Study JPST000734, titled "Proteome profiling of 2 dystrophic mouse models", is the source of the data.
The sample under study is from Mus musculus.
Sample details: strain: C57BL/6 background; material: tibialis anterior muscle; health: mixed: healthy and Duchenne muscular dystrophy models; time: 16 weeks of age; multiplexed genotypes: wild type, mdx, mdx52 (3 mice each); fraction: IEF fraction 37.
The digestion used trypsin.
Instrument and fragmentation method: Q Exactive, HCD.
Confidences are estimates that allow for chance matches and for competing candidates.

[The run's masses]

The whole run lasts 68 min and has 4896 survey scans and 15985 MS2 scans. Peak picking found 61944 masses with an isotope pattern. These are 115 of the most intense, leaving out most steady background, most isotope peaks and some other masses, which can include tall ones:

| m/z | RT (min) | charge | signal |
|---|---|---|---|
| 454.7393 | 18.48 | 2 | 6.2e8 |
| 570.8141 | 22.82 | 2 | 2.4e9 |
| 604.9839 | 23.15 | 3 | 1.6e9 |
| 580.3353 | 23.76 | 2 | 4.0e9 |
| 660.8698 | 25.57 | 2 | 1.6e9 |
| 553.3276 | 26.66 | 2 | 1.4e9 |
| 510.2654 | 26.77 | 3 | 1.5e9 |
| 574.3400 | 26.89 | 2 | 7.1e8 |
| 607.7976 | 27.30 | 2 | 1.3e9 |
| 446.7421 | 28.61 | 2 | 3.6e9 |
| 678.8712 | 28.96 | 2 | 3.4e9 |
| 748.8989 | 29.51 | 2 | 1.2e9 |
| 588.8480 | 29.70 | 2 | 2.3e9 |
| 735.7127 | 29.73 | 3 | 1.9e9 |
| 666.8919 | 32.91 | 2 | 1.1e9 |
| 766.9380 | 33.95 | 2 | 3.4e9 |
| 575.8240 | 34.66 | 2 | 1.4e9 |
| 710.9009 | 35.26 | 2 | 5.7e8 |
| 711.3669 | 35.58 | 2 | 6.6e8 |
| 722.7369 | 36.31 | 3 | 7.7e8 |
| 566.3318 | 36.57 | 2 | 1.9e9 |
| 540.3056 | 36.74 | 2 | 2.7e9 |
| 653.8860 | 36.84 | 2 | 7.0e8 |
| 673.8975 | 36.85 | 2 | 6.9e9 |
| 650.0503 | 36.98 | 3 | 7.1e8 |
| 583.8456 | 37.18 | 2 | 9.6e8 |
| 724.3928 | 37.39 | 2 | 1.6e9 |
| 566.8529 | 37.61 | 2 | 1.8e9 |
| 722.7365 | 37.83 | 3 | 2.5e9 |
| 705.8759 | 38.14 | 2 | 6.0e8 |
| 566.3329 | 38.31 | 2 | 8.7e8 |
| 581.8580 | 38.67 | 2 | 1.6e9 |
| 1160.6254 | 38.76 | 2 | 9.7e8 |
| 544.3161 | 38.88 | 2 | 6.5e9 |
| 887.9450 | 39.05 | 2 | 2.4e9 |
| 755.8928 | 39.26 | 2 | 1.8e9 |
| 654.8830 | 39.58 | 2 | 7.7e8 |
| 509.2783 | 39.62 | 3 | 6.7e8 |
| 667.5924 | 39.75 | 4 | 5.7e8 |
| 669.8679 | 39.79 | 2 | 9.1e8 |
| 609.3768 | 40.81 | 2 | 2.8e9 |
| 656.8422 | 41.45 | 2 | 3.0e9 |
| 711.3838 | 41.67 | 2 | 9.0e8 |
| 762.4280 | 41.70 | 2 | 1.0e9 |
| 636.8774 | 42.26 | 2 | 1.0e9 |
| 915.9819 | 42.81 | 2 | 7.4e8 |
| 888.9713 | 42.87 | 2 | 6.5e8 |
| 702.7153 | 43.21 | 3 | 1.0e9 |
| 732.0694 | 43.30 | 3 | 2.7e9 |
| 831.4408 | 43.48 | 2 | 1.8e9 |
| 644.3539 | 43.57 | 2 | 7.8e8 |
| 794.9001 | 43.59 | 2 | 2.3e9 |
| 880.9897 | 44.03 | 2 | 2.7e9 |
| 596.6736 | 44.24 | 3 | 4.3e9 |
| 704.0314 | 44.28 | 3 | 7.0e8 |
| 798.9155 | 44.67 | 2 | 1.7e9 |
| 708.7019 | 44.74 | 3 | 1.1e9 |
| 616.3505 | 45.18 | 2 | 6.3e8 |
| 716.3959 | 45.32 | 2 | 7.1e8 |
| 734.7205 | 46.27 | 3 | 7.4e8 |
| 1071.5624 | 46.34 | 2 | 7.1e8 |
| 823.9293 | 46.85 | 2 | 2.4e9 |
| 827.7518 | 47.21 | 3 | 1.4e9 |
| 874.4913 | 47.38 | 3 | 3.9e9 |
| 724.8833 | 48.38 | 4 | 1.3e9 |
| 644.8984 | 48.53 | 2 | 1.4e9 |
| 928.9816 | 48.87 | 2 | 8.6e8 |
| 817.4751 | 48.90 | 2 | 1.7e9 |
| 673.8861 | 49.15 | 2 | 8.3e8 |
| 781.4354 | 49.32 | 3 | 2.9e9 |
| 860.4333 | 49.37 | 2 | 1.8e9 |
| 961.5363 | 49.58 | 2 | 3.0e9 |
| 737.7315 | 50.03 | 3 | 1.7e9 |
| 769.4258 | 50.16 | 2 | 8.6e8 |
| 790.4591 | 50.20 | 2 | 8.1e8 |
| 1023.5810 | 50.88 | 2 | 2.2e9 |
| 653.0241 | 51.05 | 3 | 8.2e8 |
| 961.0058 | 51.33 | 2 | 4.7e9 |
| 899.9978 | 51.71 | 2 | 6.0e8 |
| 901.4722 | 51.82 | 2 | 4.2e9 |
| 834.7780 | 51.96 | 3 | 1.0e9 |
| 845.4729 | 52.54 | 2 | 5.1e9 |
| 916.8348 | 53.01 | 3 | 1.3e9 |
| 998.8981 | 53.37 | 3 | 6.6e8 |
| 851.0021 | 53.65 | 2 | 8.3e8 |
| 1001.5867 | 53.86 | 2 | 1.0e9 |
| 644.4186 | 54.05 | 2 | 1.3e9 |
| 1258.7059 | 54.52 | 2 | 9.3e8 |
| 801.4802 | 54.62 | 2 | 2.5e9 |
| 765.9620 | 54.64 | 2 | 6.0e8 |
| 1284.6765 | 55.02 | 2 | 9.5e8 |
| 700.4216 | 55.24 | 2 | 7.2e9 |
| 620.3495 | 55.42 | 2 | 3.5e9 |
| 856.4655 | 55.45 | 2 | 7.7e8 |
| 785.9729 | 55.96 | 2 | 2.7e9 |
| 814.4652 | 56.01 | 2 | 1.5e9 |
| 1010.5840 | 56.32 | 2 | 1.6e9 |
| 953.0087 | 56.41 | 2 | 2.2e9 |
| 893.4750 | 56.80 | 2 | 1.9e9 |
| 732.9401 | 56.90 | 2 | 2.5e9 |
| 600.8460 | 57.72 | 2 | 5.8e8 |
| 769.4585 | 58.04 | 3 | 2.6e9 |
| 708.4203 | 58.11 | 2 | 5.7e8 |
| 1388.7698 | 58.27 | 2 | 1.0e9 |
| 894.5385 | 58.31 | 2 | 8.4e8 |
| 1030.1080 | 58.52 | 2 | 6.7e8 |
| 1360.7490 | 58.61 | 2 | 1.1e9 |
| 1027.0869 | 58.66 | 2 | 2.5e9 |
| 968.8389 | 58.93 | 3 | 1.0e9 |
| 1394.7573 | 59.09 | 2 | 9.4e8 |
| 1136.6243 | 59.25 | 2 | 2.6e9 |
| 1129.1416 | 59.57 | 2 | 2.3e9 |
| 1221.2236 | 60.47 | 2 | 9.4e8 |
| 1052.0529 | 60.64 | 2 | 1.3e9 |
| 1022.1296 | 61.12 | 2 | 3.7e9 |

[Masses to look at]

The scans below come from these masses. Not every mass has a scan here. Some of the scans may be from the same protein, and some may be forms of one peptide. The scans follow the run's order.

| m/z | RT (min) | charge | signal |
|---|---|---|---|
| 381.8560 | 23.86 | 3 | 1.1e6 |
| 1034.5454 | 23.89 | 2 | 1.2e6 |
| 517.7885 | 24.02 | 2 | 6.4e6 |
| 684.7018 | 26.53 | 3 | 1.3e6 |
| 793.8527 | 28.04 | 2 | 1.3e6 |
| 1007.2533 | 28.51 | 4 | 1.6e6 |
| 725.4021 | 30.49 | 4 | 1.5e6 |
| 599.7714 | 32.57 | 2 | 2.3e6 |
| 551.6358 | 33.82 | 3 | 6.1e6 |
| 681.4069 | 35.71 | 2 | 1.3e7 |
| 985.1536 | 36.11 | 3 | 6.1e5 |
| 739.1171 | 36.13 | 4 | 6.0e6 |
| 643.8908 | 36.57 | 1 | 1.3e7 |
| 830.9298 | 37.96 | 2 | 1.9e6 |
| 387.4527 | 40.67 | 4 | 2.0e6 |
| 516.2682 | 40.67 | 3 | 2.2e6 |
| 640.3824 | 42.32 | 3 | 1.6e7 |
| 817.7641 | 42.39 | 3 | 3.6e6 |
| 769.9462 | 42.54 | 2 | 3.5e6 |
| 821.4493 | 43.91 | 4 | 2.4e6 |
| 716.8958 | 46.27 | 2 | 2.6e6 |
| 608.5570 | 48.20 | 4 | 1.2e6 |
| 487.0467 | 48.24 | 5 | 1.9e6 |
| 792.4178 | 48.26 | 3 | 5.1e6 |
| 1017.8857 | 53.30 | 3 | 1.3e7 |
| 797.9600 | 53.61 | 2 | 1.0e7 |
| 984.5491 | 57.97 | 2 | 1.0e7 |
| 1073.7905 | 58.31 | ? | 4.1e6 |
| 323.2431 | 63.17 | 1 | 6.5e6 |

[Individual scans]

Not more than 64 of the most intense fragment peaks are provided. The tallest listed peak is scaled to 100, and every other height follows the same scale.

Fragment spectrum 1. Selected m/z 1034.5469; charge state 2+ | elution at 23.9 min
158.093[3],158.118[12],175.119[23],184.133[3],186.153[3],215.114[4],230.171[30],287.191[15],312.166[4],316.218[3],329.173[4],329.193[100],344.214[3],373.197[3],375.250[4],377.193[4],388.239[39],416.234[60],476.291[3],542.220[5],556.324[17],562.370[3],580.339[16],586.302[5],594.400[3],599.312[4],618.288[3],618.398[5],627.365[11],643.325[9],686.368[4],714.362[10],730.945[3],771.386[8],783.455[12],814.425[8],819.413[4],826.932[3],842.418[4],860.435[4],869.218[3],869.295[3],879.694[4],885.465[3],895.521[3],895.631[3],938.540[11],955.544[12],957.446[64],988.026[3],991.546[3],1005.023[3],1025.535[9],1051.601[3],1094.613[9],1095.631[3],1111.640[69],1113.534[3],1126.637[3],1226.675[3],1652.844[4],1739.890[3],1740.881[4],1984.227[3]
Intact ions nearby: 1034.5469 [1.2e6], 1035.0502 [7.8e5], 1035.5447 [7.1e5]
Candidate: [TMT6plex]-GEP[Oxidation]GGAGADGVPGK[TMT6plex]DGPR
How sure: 75%
From: Collagen alpha-1(III) chain (Col3a1, P08121), if the peptide is right
Peak labels:
y3 329.19
y9 1111.64
b9 957.45
b2 416.23
a2 388.24
intact tag 230.17
y1 175.12
y9^2 556.32
b1 287.19
y7 955.54
int(PGK[TMT6plex]D) 627.37
b6 714.36
y9-NH3 1094.61
b5 643.33
precursor-H2O^2 1025.54
b7 771.39
a8 814.43
b4 586.30
y3-NH3 312.17
b8 842.42
b15 isotope 1740.88
a6 686.37
y16 1652.84
y16^2 826.93
b11 1113.53
y10 1226.68
b15 1739.89
y1-NH3 158.09

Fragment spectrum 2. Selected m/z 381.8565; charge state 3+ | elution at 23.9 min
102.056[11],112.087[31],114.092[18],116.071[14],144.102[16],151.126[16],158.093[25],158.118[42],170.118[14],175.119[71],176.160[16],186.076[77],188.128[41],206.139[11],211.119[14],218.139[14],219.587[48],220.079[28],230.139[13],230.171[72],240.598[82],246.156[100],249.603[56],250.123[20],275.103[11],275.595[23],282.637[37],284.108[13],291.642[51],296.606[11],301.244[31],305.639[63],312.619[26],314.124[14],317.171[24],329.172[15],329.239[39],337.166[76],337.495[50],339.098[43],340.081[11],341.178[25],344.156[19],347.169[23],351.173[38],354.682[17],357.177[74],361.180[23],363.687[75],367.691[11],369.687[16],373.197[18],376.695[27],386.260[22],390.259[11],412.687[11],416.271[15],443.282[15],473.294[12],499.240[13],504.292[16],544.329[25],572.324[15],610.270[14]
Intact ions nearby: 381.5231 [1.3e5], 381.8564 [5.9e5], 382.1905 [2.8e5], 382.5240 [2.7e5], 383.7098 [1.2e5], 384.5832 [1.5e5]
Candidate: [TMT6plex]-VSTEVDAR and a calcium ion in place of two protons (+37.947 Da), position not fixed by the fragments
How sure: 90%
From: Transaldolase (Taldo1, Q93092)
Peak labels:
y2 246.16
y4-H2O^2 240.60
intact tag 230.17
y1 175.12
y4^2 249.60
b1 329.24
a1 301.24
immonium R-NH3 112.09
y1-NH3 158.09
b2 416.27
y5^2 314.12
immonium E 102.06

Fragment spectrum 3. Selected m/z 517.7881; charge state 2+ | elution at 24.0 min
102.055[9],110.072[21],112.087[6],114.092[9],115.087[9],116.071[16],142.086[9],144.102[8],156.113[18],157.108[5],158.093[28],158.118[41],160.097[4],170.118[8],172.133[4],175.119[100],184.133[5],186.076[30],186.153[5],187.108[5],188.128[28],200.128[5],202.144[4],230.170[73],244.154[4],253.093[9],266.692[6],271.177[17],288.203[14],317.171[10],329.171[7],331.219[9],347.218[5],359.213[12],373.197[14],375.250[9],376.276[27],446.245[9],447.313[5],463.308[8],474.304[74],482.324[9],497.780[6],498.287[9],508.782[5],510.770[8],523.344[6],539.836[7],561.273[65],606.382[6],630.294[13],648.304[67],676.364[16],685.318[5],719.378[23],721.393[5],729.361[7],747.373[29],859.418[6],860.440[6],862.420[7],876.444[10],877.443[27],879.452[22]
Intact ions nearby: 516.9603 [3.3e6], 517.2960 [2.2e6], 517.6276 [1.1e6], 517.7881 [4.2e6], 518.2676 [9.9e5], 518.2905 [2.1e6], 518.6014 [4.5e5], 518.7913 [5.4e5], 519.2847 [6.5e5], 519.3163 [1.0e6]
Candidate: [TMT6plex]-ESDSVLR
How sure: 99%
From: Aspartate aminotransferase, cytoplasmic (Got1, P05201)
Peak labels:
y1 175.12
y4 474.30
intact tag 230.17
b4 648.30
b3 561.27
b5 747.37
y1-NH3 158.09
a5 719.38
y2-NH3 271.18
y6 676.36
y2 288.20
b4-H2O 630.29
b1 359.21
immonium E 102.06
a1 331.22
b2 446.25
b5-H2O 729.36
immonium R-NH3 112.09
precursor-H2O^2 508.78
y1-H2O 157.11
int(SV) 187.11

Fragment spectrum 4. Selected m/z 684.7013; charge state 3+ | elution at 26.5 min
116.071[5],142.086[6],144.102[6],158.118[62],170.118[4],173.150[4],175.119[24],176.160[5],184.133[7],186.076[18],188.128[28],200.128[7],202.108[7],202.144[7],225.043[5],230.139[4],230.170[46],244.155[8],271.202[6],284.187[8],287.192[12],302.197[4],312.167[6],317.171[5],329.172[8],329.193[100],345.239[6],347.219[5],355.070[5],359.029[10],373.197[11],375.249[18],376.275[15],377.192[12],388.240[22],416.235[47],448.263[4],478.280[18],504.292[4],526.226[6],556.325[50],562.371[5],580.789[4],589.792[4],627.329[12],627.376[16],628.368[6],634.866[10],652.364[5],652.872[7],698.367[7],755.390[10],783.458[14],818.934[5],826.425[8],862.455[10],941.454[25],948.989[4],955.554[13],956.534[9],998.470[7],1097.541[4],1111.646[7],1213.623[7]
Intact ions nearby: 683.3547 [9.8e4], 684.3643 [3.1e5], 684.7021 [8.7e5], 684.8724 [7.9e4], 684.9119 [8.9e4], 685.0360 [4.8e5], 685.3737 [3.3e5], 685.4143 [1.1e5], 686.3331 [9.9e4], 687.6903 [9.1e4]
Candidate: [TMT6plex]-GEPGGAGADGVPGK[TMT6plex]DGPR
How sure: 99%
From: Collagen alpha-1(III) chain (Col3a1, P08121)
Peak labels:
y3 329.19
y9^2 556.33
b2 416.24
intact tag 230.17
b9 941.45
y1 175.12
a2 388.24
y7^2 478.28
y7 955.55
b1 287.19
b5 627.33
b15^2 862.46
b7 755.39
b8 826.43
b10 998.47
b6 698.37
y9 1111.65
y3-NH3 312.17
y16^2 818.93
b11 1097.54

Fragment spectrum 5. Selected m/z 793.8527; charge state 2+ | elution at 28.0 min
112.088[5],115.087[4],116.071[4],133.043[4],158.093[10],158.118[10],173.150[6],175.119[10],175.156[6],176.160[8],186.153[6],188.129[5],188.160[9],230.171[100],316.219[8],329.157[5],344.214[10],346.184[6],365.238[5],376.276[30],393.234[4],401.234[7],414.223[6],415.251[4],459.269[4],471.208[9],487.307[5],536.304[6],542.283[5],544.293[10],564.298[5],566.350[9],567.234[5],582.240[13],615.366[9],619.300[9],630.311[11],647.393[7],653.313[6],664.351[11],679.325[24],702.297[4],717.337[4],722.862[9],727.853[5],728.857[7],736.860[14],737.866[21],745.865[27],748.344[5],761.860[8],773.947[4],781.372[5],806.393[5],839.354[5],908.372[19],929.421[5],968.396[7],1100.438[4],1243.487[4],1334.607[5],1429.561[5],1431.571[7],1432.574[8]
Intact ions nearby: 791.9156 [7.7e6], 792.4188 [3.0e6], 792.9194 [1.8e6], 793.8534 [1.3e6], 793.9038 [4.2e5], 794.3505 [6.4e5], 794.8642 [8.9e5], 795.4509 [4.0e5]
Candidate: [TMT6plex]-NGYDC[Carbamidomethyl]EC[Carbamidomethyl]LGGGR
How sure: 99%
From: 14 kDa phosphohistidine phosphatase (Phpt1, Q9DAK9)
Peak labels:
intact tag 230.17
b4 679.33
y8 908.37
y1 175.12
b1 344.21
y1-NH3 158.09
y6 619.30
a1 316.22
b6 968.40
b2 401.23
y4 346.18
a3 536.30
immonium R-NH3 112.09
b3 564.30
b5 839.35
y4-NH3 329.16
y7 748.34
y11 1243.49
y5 459.27
immonium C(cam) 133.04

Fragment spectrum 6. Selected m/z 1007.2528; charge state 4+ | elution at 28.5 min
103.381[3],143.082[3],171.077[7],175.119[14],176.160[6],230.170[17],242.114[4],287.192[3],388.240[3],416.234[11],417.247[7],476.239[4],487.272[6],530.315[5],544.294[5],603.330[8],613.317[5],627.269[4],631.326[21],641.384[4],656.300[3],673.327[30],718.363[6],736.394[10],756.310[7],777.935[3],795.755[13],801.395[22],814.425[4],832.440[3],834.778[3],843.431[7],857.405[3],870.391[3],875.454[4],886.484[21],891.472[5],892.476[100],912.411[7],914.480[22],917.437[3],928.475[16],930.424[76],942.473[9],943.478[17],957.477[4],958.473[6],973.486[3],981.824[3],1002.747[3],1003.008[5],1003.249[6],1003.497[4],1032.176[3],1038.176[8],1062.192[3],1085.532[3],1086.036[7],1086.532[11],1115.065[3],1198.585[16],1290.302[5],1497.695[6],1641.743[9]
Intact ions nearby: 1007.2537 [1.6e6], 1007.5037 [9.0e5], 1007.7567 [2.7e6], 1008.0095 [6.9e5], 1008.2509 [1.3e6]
Candidate: [TMT6plex]-GEAGSP[Oxidation]GIP[Oxidation]GP[Oxidation]K[TMT6plex]GEDGK[TMT6plex]DGSP[Oxidation]GEP[Oxidation]GANGLP[Oxidation]GAAGER
How sure: 40%
From: Collagen alpha-1(III) chain (Col3a1, P08121), if the peptide is right
Peak labels:
y7 673.33
b7 801.40
b8 914.48
b5 631.33
a8 886.48
b23^3 943.48
intact tag 230.17
b15^2 928.48
y13 1198.59
y1 175.12
b18^3 795.76
b2 416.23
y21^2 isotope 1086.53
y18 1641.74
y28^3 1038.18
a5 603.33
int(P[Oxidation]G) 171.08
y21^2 1086.04
y9 843.43
y16 1497.70
b3 487.27
b4 544.29
int(DGK[TMT6plex]) 530.32
b5-H2O 613.32
y10 957.48
int(P[Oxidation]GA) 242.11
int(P[Oxidation]GP[Oxidation]K[TMT6plex]) 641.38
y12 1085.53
a2 388.24
int(AA) 143.08
precursor-H2O^4 1002.75
b12^2 777.94
y7-NH3 656.30
b1 287.19

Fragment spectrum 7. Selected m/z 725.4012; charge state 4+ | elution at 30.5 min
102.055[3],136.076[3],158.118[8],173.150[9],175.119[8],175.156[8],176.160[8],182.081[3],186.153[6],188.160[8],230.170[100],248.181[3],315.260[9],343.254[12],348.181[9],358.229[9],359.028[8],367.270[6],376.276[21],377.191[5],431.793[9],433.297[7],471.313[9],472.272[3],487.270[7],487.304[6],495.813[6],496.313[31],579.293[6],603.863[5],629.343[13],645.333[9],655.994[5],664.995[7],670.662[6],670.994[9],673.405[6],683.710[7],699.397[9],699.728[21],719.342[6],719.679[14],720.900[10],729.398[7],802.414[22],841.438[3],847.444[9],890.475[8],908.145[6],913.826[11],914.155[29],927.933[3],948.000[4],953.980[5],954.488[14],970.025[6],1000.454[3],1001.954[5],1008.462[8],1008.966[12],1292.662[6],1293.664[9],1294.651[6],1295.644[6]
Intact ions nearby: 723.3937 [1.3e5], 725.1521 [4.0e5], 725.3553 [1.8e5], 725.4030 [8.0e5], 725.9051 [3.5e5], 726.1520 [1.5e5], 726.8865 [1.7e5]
Candidate: [TMT6plex]-LQSEDSTK[TMT6plex]SEEVDEEK[TMT6plex]K[TMT6plex] picked at isotope +1
How sure: 90%
From: Tyrosine-protein kinase BAZ1B (Baz1b, Q9Z277)
Peak labels:
intact tag 230.17
y4^2 496.31
b5 802.41
y12^3 isotope 699.73
y1 376.28
b13^2 isotope 954.49
b1 343.25
precursor-NH3^4 720.90
y3^2 431.79
y12^3 699.40
a1 315.26
b2 471.31
y2^2 367.27
y4-H2O^2 487.30
b13^2 953.98
b16^3 841.44
immonium E 102.06

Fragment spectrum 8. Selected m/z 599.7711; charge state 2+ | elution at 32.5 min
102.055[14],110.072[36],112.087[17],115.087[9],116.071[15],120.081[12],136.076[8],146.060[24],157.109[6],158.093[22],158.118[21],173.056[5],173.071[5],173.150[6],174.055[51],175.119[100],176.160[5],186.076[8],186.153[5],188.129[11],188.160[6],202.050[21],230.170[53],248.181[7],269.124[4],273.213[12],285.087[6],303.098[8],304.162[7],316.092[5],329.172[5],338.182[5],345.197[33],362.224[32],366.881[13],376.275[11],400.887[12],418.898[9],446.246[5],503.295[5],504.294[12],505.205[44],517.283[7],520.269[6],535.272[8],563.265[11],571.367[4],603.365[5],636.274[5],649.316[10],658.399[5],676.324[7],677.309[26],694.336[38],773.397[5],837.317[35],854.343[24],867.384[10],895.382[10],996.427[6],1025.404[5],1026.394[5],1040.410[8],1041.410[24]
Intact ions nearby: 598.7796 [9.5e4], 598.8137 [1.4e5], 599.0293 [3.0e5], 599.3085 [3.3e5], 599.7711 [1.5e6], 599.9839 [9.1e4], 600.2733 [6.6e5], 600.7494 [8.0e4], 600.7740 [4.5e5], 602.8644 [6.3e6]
Candidate: [TMT6plex]-DW[Trp->Kynurenin]NDMER
How sure: 90%
From: Beta-centractin (Actr1b, Q8R5C5) (or a close relative)
Peak labels:
y1 175.12
intact tag 230.17
y6-NH3 837.32
b1 345.20
y6 854.34
y1-NH3 158.09
immonium R-NH3 112.09
immonium E 102.06
b5 895.38
a5 867.38
b3 649.32
b2 535.27
y2 304.16
y1-H2O 157.11

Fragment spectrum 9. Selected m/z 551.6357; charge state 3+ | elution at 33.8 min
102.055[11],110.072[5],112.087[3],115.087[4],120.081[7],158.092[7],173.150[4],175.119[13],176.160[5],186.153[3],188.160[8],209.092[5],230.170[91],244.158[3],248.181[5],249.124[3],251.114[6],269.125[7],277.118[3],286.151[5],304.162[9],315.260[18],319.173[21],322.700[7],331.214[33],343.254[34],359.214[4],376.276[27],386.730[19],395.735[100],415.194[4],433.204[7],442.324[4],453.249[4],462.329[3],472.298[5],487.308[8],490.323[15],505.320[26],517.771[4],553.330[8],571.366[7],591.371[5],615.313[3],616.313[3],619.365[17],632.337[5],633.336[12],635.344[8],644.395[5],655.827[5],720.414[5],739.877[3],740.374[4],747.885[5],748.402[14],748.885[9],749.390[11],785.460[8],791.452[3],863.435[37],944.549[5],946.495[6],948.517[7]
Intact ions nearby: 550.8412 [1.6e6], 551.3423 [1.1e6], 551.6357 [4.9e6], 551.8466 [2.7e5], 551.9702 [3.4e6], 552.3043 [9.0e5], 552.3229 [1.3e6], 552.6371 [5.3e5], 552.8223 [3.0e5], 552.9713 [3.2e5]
Candidate: [TMT6plex]-LFEEDEREK[TMT6plex]
How sure: 99%
From: PALM2-AKAP2 fusion protein (Pakap, O54931)
Peak labels:
y4^2 395.74
intact tag 230.17
b5 863.44
b1 343.25
y3^2 331.21
y1 376.28
y2 505.32
y4-H2O^2 386.73
a1 315.26
b3 619.37
b2 490.32
b4 748.40
immonium E 102.06
y2-H2O 487.31
immonium F 120.08
y3-NH3^2 322.70
y3-NH3 644.40
int(ER) 286.15
y8^2 655.83
a4 720.41
a3 591.37
y6^2 517.77
y5^2 453.25
int(ERE) 415.19
int(FE) 277.12
immonium R-NH3 112.09
a2 462.33
y2-H2O^2 244.16
int(FE-CO) 249.12

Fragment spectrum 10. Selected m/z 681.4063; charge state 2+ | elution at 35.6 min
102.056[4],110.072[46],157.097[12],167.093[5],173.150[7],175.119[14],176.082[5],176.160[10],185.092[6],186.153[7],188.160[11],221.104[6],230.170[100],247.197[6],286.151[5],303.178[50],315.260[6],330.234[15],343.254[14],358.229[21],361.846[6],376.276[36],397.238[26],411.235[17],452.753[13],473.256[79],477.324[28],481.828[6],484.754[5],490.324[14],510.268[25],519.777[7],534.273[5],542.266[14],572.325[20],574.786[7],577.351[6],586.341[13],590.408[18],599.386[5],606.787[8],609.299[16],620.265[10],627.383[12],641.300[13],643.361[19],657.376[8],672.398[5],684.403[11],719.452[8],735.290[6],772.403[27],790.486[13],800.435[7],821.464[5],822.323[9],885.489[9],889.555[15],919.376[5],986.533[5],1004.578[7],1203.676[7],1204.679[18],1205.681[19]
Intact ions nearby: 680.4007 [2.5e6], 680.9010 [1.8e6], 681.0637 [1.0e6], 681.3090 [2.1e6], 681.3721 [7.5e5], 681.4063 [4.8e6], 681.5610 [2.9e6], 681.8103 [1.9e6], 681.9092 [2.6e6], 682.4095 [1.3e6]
Candidate: [TMT6plex]-QDVAEITK[TMT6plex]
How sure: 99%
From: Telethonin (Tcap, O70548)
Peak labels:
intact tag 230.17
b2 473.26
y1 376.28
y2 477.32
b5 772.40
b1 358.23
b3 572.33
b4 643.36
y3 590.41
y6 889.56
a1 330.23
y5 790.49
b6 885.49
y4 719.45
y7 1004.58
precursor-H2O^2 672.40
b7 986.53
immonium E 102.06

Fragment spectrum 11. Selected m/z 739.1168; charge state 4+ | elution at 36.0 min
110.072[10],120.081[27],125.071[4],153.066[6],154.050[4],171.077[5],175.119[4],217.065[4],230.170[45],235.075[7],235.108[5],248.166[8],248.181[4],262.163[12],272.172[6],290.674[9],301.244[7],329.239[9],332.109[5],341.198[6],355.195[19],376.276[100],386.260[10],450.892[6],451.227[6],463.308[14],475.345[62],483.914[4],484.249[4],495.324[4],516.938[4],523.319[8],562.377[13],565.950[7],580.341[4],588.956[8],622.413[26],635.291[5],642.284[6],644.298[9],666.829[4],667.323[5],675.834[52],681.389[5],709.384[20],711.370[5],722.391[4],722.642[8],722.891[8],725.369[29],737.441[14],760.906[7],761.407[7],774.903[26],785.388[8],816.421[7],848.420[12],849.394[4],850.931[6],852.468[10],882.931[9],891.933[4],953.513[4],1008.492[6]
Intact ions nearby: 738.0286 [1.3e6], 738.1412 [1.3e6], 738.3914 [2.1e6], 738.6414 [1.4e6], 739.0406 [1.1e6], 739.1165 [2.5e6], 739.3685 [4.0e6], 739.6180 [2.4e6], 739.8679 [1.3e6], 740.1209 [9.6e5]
Candidate: [TMT6plex]-VGHGEPSDRADVVM[Oxidation]SM[Oxidation]ATDDFVK[TMT6plex]
How sure: 99%
From: Hydroxysteroid dehydrogenase-like protein 2 (Hsdl2, Q2TPA8)
Peak labels:
y1 376.28
y2 475.35
b11^2 675.83
intact tag 230.17
b12^2 725.37
immonium F 120.08
b13^2 774.90
y3 622.41
b5 709.38
b5^2 355.20
y4 737.44
b3^2 262.16
b14^2 848.42
immonium H 110.07
b2 386.26
y5 852.47
b15-H2O^2 882.93
b1 329.24
b4^2 290.67
b3 523.32
int(M[Oxidation]S) 235.08
a1 301.24
b14^3 565.95
b11^3 isotope 451.23
b11^3 450.89
b8 1008.49
int(PSDRAD) 642.28
b11-NH3^2 667.32
a5 681.39
int(TDD) 332.11
int(M[Oxidation]S-H2O) 217.07
b12^3 isotope 484.25
b15^2 891.93
y6 953.51
b13^3 516.94
b4 580.34
b11-H2O^2 666.83
b12^3 483.91
a3 495.32

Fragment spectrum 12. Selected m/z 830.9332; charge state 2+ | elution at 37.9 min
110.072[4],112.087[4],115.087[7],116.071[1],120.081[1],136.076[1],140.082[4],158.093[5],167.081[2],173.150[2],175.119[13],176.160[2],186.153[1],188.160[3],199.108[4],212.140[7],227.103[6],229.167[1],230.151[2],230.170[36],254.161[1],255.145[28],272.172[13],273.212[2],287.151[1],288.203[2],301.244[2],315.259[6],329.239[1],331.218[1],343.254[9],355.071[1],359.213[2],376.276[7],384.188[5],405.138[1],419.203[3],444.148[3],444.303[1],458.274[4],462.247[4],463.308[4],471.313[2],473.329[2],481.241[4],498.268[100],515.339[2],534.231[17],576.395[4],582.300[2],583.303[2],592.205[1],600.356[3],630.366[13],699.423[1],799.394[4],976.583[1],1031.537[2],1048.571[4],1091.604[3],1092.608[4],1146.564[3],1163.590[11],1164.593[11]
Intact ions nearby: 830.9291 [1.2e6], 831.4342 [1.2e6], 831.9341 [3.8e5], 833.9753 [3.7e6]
Candidate: no peptide assigned

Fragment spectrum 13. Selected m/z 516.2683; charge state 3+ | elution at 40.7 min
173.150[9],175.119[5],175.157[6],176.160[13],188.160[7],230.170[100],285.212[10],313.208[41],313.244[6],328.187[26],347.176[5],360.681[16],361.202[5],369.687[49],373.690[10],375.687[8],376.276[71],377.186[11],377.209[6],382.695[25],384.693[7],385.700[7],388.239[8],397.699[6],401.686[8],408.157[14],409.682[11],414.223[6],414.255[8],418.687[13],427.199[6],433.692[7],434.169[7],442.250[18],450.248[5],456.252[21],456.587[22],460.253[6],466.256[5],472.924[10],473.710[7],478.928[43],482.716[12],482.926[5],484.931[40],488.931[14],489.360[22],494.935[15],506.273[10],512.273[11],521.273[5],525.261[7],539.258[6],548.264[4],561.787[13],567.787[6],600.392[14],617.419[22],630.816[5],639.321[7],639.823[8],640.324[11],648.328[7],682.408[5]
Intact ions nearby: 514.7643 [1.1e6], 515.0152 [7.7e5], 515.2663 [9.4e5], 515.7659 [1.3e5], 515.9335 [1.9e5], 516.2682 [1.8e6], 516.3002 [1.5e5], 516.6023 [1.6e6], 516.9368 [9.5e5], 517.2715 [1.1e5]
Candidate: [TMT6plex]-M[Oxidation]ESALDQLK[TMT6plex] + a calcium ion in place of two protons (+37.947 Da) (site open)
How sure: 90%
From: Transaldolase (Taldo1, Q93092)
Peak labels:
intact tag 230.17
y1 376.28
y2 489.36
y3 617.42
b2-CH4SO 442.25
precursor-CH4SO^3 494.94
y3-NH3 600.39
y4-NH3^2 377.19
y7-H2O^2 512.27
y4^2 385.70
b1 377.21
y7^2 521.27

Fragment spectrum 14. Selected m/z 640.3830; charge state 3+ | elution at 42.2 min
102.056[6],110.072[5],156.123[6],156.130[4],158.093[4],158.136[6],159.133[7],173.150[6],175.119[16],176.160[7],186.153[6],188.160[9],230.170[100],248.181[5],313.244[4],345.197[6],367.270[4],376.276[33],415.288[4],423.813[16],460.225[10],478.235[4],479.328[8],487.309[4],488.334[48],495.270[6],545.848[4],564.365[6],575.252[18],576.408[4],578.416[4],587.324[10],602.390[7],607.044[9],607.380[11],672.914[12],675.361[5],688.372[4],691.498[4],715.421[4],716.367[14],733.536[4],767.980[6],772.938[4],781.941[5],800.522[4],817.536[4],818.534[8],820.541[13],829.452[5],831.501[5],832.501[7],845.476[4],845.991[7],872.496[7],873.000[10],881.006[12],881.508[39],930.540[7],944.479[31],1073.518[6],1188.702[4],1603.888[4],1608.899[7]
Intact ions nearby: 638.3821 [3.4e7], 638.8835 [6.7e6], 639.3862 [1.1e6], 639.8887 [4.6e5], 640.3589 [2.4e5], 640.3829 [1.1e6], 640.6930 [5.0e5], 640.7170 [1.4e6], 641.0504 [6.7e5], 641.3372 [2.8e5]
Candidate: [TMT6plex]-EK[Succinyl]ELDELK[TMT6plex]K[TMT6plex]
How sure: 90%
From: Sodium/potassium-transporting ATPase subunit alpha-2 (Atp1a2, Q6PIE5)
Peak labels:
intact tag 230.17
y4^2 488.33
y1 376.28
b5 944.48
y3^2 423.81
b3 716.37
b2 587.32
y4-H2O^2 479.33
y6^2 602.39
b6 1073.52
immonium E 102.06
b4 829.45
y2 733.54
y2^2 367.27
int(DELK[TMT6plex]) 715.42
a3 688.37
y5^2 545.85

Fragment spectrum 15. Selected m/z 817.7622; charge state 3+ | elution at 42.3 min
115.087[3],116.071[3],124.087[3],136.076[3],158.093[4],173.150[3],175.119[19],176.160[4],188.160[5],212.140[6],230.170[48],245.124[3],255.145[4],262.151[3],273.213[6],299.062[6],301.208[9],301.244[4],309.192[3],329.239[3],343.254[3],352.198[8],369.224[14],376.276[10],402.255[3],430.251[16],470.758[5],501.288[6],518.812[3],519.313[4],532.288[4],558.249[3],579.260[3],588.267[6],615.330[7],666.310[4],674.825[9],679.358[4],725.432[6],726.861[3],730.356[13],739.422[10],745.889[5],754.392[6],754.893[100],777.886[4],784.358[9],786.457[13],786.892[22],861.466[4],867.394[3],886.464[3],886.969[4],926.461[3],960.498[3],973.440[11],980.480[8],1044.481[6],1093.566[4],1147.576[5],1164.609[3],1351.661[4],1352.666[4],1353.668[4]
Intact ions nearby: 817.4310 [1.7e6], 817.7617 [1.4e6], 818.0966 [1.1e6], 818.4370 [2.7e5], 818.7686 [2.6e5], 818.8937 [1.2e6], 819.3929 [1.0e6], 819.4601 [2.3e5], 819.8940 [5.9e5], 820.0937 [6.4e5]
Candidate: [TMT6plex]-AEANDQDAIQEK[TMT6plex]FYPPR picked at isotope +1
How sure: 90%
From: Myotilin (Myot, Q9JIF9)
Peak labels:
intact tag 230.17
y1 175.12
b2 430.25
y3 369.22
b5 730.36
b7 973.44
y10^2 739.42
b1 301.21
y3-NH3 352.20
b4 615.33
b3 501.29
a1 273.21
b8 1044.48
b12^2 isotope 886.97
y1-NH3 158.09
y2-NH3 255.15
y4 532.29
y6^2 isotope 519.31
y5 679.36
b12^2 886.46
immonium Y 136.08
a2 402.26
y6^2 518.81

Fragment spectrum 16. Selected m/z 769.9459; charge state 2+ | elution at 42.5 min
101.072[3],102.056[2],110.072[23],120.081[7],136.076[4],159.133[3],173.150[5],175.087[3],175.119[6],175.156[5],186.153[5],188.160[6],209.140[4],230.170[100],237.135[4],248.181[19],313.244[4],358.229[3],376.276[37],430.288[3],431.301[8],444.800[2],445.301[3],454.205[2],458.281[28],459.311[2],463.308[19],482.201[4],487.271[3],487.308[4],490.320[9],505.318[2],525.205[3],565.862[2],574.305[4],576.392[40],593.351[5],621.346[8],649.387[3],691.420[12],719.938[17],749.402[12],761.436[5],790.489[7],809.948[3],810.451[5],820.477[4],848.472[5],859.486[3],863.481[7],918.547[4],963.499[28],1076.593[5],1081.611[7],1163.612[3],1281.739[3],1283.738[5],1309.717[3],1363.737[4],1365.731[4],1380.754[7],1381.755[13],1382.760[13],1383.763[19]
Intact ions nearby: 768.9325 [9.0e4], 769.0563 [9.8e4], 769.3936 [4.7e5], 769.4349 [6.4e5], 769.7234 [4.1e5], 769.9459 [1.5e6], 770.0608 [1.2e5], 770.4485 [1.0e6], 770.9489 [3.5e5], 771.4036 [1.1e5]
Candidate: [TMT6plex]-K[Succinyl]YQVDLSK[TMT6plex]
How sure: 90%
From: Sodium/potassium-transporting ATPase subunit alpha-2 (Atp1a2, Q6PIE5)
Peak labels:
intact tag 230.17
y3 576.39
y1 376.28
b1 458.28
b5 963.50
y2 463.31
b3 749.40
y4 691.42
b2 621.35
y7 1081.61
y5 790.49
b4 848.47
a2 593.35
b6 1076.59
precursor-NH3^2 761.44
a4 820.48
immonium Y 136.08
y6 918.55
b7 1163.61
a1 430.29
immonium Q 101.07
y2-H2O 445.30

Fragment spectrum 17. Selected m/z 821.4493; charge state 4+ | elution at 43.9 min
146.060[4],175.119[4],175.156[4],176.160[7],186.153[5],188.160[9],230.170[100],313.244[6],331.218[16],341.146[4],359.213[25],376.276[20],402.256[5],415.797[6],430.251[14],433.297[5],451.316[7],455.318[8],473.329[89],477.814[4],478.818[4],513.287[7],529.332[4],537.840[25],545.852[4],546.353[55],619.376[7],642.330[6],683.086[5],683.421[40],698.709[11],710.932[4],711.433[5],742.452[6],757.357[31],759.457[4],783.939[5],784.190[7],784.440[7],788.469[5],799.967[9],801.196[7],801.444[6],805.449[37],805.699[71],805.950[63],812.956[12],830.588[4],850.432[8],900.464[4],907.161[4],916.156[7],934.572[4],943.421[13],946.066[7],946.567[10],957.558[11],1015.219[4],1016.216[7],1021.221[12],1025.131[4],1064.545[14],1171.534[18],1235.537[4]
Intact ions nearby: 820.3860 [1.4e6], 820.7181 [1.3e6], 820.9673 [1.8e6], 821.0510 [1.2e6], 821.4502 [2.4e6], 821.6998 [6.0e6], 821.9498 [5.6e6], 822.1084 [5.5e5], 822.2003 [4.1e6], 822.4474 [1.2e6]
Candidate: [TMT6plex]-EAM[Oxidation]EDGEIDGNK[TMT6plex]VTLDW[Trp->Kynurenin]AK[TMT6plex]PK[TMT6plex]
How sure: 90%
From: Nucleolin (Ncl, P09405)
Peak labels:
intact tag 230.17
y2 473.33
precursor-CH4SO^4 isotope 805.70
precursor-CH4SO^4 2nd isotope 805.95
y5^2 546.35
y12^3 683.42
precursor-CH4SO^4 805.45
b5-CH4SO 757.36
y5-NH3^2 537.84
b1 359.21
y1 376.28
b9-CH4SO 1171.53
a1 331.22
b2 430.25
b7-CH4SO 943.42
y2-H2O 455.32
b3-CH4SO 513.29
y4^2 451.32
int(W[Trp->Kynurenin]AK[TMT6plex]) 619.38
b4-CH4SO 642.33
y3^2 415.80
y8^2 isotope 711.43
a2 402.26
y14^3 759.46
int(GNK[TMT6plex]) 529.33
y8^2 710.93
b9 1235.54
y3 830.59

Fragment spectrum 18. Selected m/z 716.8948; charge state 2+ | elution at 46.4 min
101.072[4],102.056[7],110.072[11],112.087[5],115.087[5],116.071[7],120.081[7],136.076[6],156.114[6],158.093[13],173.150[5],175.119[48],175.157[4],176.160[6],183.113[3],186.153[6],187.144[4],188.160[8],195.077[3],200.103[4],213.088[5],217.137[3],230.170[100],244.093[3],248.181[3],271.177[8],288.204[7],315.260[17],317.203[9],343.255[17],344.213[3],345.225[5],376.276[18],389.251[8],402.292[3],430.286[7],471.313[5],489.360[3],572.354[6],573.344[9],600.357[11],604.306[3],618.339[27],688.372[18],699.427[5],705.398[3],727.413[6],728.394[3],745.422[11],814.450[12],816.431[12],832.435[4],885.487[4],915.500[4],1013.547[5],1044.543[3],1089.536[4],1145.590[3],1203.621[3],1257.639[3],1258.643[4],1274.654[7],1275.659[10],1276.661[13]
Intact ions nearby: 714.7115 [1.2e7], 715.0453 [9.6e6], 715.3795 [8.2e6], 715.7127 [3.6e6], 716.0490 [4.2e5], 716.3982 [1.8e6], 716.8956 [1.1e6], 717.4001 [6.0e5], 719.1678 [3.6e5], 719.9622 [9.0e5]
Candidate: [TMT6plex]-SLE[Methyl]DQVETLR
How sure: 90%
From: Glucosidase 2 subunit beta (Prkcsh, O08795)
Peak labels:
intact tag 230.17
y1 175.12
b4 688.37
y1-NH3 158.09
b5 816.43
y6 745.42
b1 317.20
b3 573.34
y3 389.25
y2-NH3 271.18
b2 430.29
immonium E 102.06
y2 288.20
y6-H2O 727.41
immonium R-NH3 112.09
b6 915.50
immonium Q 101.07
b7 1044.54
a2 402.29
y6-NH3 728.39
b8 1145.59

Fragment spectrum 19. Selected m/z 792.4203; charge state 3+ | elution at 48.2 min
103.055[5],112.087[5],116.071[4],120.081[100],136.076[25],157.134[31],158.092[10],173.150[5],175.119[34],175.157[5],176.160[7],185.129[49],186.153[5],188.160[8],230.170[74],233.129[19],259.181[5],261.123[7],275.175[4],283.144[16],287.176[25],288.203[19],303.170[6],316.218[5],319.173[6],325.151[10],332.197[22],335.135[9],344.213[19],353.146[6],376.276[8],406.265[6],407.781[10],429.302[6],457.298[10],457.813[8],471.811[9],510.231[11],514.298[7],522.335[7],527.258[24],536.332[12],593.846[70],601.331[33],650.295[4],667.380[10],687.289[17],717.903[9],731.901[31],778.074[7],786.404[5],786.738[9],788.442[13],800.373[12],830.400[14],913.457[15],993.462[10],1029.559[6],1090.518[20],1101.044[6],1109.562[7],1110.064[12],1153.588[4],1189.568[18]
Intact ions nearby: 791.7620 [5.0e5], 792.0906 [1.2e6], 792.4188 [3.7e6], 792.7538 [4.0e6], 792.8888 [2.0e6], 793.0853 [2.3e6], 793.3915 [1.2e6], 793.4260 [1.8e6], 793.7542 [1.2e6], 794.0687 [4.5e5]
Candidate: [TMT6plex]-NLK[TMT6plex]QEDFELLC[Carbamidomethyl]PD[Dehydrated]GTR
How sure: 85%
From: Serotransferrin (Tf, Q921I1)
Peak labels:
immonium F 120.08
intact tag 230.17
b6^2 593.85
y1 175.12
b8^2 731.90
y5 527.26
b1 344.21
y10 1189.57
y6 687.29
y8 913.46
b9^2 788.44
b5^2 536.33
y7 800.37
y5-NH3 510.23
b2 457.30
y1-NH3 158.09
b3^2 407.78
b7^2 667.38
precursor-NH3^3 786.74
b4^2 471.81
int(PD[Dehydrated]GT) 353.15
a2 429.30
a1 316.22
immonium R-NH3 112.09

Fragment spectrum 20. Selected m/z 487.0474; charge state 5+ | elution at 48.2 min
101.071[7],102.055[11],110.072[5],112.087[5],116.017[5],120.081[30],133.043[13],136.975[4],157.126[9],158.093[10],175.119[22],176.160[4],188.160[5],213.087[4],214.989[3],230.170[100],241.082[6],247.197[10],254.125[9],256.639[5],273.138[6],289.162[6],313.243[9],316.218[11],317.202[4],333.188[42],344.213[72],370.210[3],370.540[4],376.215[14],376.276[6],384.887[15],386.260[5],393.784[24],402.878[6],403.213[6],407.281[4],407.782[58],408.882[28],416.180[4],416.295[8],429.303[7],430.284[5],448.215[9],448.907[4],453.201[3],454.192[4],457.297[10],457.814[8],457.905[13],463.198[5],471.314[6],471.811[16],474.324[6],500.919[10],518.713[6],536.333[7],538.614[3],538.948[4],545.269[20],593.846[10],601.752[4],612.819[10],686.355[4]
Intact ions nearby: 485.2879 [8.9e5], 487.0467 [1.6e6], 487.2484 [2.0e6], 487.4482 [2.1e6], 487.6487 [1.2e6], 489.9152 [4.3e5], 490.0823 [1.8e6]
Compared with scan 19, the neutral mass is about 55.96 Da heavier. Recurring here: that scan's b1, b2, b3^2, b4^2, b5^2 and y1.
Candidate: [TMT6plex]-NLK[TMT6plex]QEDFELLC[Carbamidomethyl]PDGTR with a calcium ion in place of two protons (+37.947 Da); the site is not settled
How sure: 90%
From: Serotransferrin (Tf, Q921I1)
Peak labels:
intact tag 230.17
b1 344.21
b3^2 407.78
y3 333.19
immonium F 120.08
y1 175.12
y5 545.27
b4^2 471.81
immonium C(cam) 133.04
a1 316.22
immonium E 102.06
b6^2 612.82
y1-NH3 158.09
b2 457.30
y4 448.22
a2 429.30
immonium Q 101.07
b5^2 536.33
y5^2 273.14
immonium R-NH3 112.09
b7^2 686.36
int(PD) 213.09

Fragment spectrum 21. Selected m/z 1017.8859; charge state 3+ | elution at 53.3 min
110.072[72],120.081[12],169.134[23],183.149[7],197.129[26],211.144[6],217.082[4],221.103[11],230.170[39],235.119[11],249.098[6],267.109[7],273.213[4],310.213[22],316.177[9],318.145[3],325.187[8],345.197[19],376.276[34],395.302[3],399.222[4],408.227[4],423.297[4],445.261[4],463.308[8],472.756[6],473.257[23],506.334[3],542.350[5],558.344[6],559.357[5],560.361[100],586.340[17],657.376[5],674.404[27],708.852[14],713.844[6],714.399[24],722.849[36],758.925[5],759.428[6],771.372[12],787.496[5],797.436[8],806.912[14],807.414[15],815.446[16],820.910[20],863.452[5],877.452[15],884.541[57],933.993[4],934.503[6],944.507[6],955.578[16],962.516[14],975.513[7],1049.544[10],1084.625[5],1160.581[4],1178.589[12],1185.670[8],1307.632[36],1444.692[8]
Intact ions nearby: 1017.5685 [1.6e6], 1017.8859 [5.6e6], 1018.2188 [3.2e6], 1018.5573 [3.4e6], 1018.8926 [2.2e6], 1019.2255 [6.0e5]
Candidate: [TMT6plex]-DQLQTFSEEHPVLLTEAPLNPSK[TMT6plex]
How sure: 99%
From: Beta-centractin (Actr1b, Q8R5C5)
Peak labels:
y3 560.36
immonium H 110.07
y6 884.54
intact tag 230.17
b9 1307.63
b10^2 722.85
y1 376.28
y4 674.40
int(PV) 197.13
b4 714.40
int(PV-CO) 169.13
b2 473.26
int(PVL) 310.21
b12^2 820.91
b1 345.20
b3 586.34
y7 955.58
b5 815.45
b13^2 877.45
b6 962.52
b11^2 771.37
b8 1178.59
immonium F 120.08
int(HP) 235.12
b7 1049.54
y2 463.31
y9 1185.67
int(PLN) 325.19
b10 1444.69
b5-H2O 797.44
int(EH) 267.11
b15-H2O^2 975.51
int(PL-CO) 183.15
b14^2 isotope 934.50
int(EH-H2O) 249.10
b10-H2O^2 713.84
b6-H2O 944.51
a3 558.34
int(PL) 211.14
y4-NH3 657.38
y3-H2O 542.35
y8 1084.63
b8-H2O 1160.58
int(SE) 217.08
b14^2 933.99
int(PVLL) 423.30
a2 445.26

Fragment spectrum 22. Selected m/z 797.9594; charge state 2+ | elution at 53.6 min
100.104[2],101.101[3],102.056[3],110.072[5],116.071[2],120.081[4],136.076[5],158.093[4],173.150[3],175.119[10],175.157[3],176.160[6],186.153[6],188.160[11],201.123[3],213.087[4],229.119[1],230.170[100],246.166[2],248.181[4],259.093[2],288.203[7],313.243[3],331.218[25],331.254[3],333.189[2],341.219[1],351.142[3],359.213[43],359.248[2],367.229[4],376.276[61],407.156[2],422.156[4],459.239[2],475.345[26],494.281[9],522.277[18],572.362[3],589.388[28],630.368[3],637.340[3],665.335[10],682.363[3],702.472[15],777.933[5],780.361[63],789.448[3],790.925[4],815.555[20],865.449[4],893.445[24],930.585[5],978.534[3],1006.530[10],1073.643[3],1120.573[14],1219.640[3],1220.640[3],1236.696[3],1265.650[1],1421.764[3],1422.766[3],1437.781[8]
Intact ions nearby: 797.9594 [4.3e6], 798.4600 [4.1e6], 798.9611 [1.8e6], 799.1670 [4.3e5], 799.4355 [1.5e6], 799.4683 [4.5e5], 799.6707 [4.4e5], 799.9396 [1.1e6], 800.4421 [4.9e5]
Candidate: [TMT6plex]-EYQ[Deamidated]ELLNVK[TMT6plex]
How sure: 95%
From: Peripherin (Prph, P15331)
Peak labels:
intact tag 230.17
b4 780.36
y1 376.28
b1 359.21
y3 589.39
y2 475.35
a1 331.22
b5 893.45
y5 815.56
b2 522.28
y4 702.47
b7 1120.57
b6 1006.53
a2 494.28
immonium Y 136.08
int(YQ[Deamidated]E) 422.16
a5 865.45
immonium E 102.06
b8 isotope 1220.64
y8 1236.70
y7 1073.64
b8 1219.64
y3-NH3 572.36
precursor-NH3^2 789.45
a6 978.53
y1-NH3 359.25
int(Q[Deamidated]E) 259.09
int(LLN) 341.22

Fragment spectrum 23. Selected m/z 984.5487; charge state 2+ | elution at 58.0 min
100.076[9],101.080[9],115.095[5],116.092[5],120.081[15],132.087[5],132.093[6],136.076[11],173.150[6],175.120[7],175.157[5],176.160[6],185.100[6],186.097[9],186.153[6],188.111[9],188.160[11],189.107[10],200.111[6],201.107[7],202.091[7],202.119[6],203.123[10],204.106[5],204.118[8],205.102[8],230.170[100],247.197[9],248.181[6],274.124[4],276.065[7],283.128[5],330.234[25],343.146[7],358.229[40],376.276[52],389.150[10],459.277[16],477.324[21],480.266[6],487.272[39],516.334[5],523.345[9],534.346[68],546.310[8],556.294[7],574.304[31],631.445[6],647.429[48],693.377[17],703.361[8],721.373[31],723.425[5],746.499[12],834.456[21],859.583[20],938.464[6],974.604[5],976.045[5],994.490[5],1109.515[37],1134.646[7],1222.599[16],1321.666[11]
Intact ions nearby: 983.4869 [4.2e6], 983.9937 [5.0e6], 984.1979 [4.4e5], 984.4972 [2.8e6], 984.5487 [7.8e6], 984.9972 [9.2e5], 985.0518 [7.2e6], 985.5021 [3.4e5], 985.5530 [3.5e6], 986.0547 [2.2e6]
Candidate: [TMT6plex]-QESFLC[Carbamidomethyl]DLVIGTK[TMT6plex]
How sure: 99%
From: Kelch-like protein 31 (Klhl31, Q8BWA5)
Peak labels:
intact tag 230.17
y3 534.35
y1 376.28
y4 647.43
b1 358.23
b2 487.27
b7 1109.52
b4 721.37
b3 574.30
a1 330.23
y2 477.32
b5 834.46
y6 859.58
a4 693.38
b8 1222.60
a2 459.28
immonium F 120.08
y5 746.50
b9 1321.67
int(LC[Carbamidomethyl]D) 389.15
b4-H2O 703.36
a3 546.31
b3-H2O 556.29
y8 1134.65
int(C[Carbamidomethyl]D) 276.07
y7 974.60
y3-H2O 516.33
b6 994.49
int(LC[Carbamidomethyl]) 274.12

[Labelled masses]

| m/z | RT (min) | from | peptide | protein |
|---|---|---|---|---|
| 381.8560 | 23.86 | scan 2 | [TMT6plex]-VSTEVDAR and a calcium ion in place of two protons (+37.947 Da), position not fixed by the fragments | Taldo1 |
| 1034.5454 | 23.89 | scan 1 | [TMT6plex]-GEP[Oxidation]GGAGADGVPGK[TMT6plex]DGPR (uncertain) | Col3a1, if the peptide is right |
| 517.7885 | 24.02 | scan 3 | [TMT6plex]-ESDSVLR | Got1 |
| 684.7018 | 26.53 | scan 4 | [TMT6plex]-GEPGGAGADGVPGK[TMT6plex]DGPR | Col3a1 |
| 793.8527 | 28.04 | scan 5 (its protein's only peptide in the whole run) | [TMT6plex]-NGYDC[Carbamidomethyl]EC[Carbamidomethyl]LGGGR | Phpt1 (rests on one peptide) |
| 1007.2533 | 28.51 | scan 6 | [TMT6plex]-GEAGSP[Oxidation]GIP[Oxidation]GP[Oxidation]K[TMT6plex]GEDGK[TMT6plex]DGSP[Oxidation]GEP[Oxidation]GANGLP[Oxidation]GAAGER (only a guess) | Col3a1, if the peptide is right |
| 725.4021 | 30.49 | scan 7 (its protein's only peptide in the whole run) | [TMT6plex]-LQSEDSTK[TMT6plex]SEEVDEEK[TMT6plex]K[TMT6plex] picked at isotope +1 | Baz1b (rests on one peptide) |
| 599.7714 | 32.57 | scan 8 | [TMT6plex]-DW[Trp->Kynurenin]NDMER | Actr1b (or a close relative) |
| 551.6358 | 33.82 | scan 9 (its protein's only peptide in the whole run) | [TMT6plex]-LFEEDEREK[TMT6plex] | Pakap (rests on one peptide) |
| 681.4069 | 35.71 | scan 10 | [TMT6plex]-QDVAEITK[TMT6plex] | Tcap |
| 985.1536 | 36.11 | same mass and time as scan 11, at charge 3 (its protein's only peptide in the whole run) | [TMT6plex]-VGHGEPSDRADVVM[Oxidation]SM[Oxidation]ATDDFVK[TMT6plex] | Hsdl2 (rests on one peptide) |
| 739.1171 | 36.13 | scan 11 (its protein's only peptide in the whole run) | [TMT6plex]-VGHGEPSDRADVVM[Oxidation]SM[Oxidation]ATDDFVK[TMT6plex] | Hsdl2 (rests on one peptide) |
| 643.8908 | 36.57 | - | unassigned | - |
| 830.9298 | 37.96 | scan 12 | unassigned | - |
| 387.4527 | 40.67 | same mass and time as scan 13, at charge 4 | [TMT6plex]-M[Oxidation]ESALDQLK[TMT6plex] with a calcium ion in place of two protons (+37.947 Da) (unlocalised) | Taldo1 |
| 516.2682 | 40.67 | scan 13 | [TMT6plex]-M[Oxidation]ESALDQLK[TMT6plex] + a calcium ion in place of two protons (+37.947 Da) (site open) | Taldo1 |
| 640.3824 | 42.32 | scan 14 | [TMT6plex]-EK[Succinyl]ELDELK[TMT6plex]K[TMT6plex] | Atp1a2 |
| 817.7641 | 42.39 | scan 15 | [TMT6plex]-AEANDQDAIQEK[TMT6plex]FYPPR picked at isotope +1 | Myot |
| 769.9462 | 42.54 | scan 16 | [TMT6plex]-K[Succinyl]YQVDLSK[TMT6plex] | Atp1a2 |
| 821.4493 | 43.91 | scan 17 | [TMT6plex]-EAM[Oxidation]EDGEIDGNK[TMT6plex]VTLDW[Trp->Kynurenin]AK[TMT6plex]PK[TMT6plex] | Ncl |
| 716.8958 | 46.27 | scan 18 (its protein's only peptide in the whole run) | [TMT6plex]-SLE[Methyl]DQVETLR | Prkcsh (rests on one peptide) |
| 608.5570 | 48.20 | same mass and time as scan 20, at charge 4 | [TMT6plex]-NLK[TMT6plex]QEDFELLC[Carbamidomethyl]PDGTR + a calcium ion in place of two protons (+37.947 Da) (site open) | Tf |
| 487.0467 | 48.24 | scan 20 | [TMT6plex]-NLK[TMT6plex]QEDFELLC[Carbamidomethyl]PDGTR plus a calcium ion in place of two protons (+37.947 Da), site not determined | Tf |
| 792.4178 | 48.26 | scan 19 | [TMT6plex]-NLK[TMT6plex]QEDFELLC[Carbamidomethyl]PD[Dehydrated]GTR | Tf |
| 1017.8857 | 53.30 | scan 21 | [TMT6plex]-DQLQTFSEEHPVLLTEAPLNPSK[TMT6plex] | Actr1b |
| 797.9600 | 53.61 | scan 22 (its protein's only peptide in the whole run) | [TMT6plex]-EYQ[Deamidated]ELLNVK[TMT6plex] | Prph (rests on one peptide) |
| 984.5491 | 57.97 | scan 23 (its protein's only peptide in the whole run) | [TMT6plex]-QESFLC[Carbamidomethyl]DLVIGTK[TMT6plex] | Klhl31 (rests on one peptide) |
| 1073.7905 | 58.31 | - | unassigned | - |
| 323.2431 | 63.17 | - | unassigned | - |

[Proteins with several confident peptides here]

- Scans 2 and 13: 2 peptides of Transaldolase (Taldo1, Q93092). These scans cover residues 11-19 and 103-110 of its 337 residues.
- Scans 8 and 21: 2 peptides of Beta-centractin (Actr1b, Q8R5C5). These scans cover residues 82-88 and 97-119 of its 376 residues. 1 of the peptides could also come from a close relative.
- Scans 14 and 16: 2 peptides of Sodium/potassium-transporting ATPase subunit alpha-2 (Atp1a2, Q6PIE5). These scans cover residues 27-35 and 52-59 of its 1020 residues.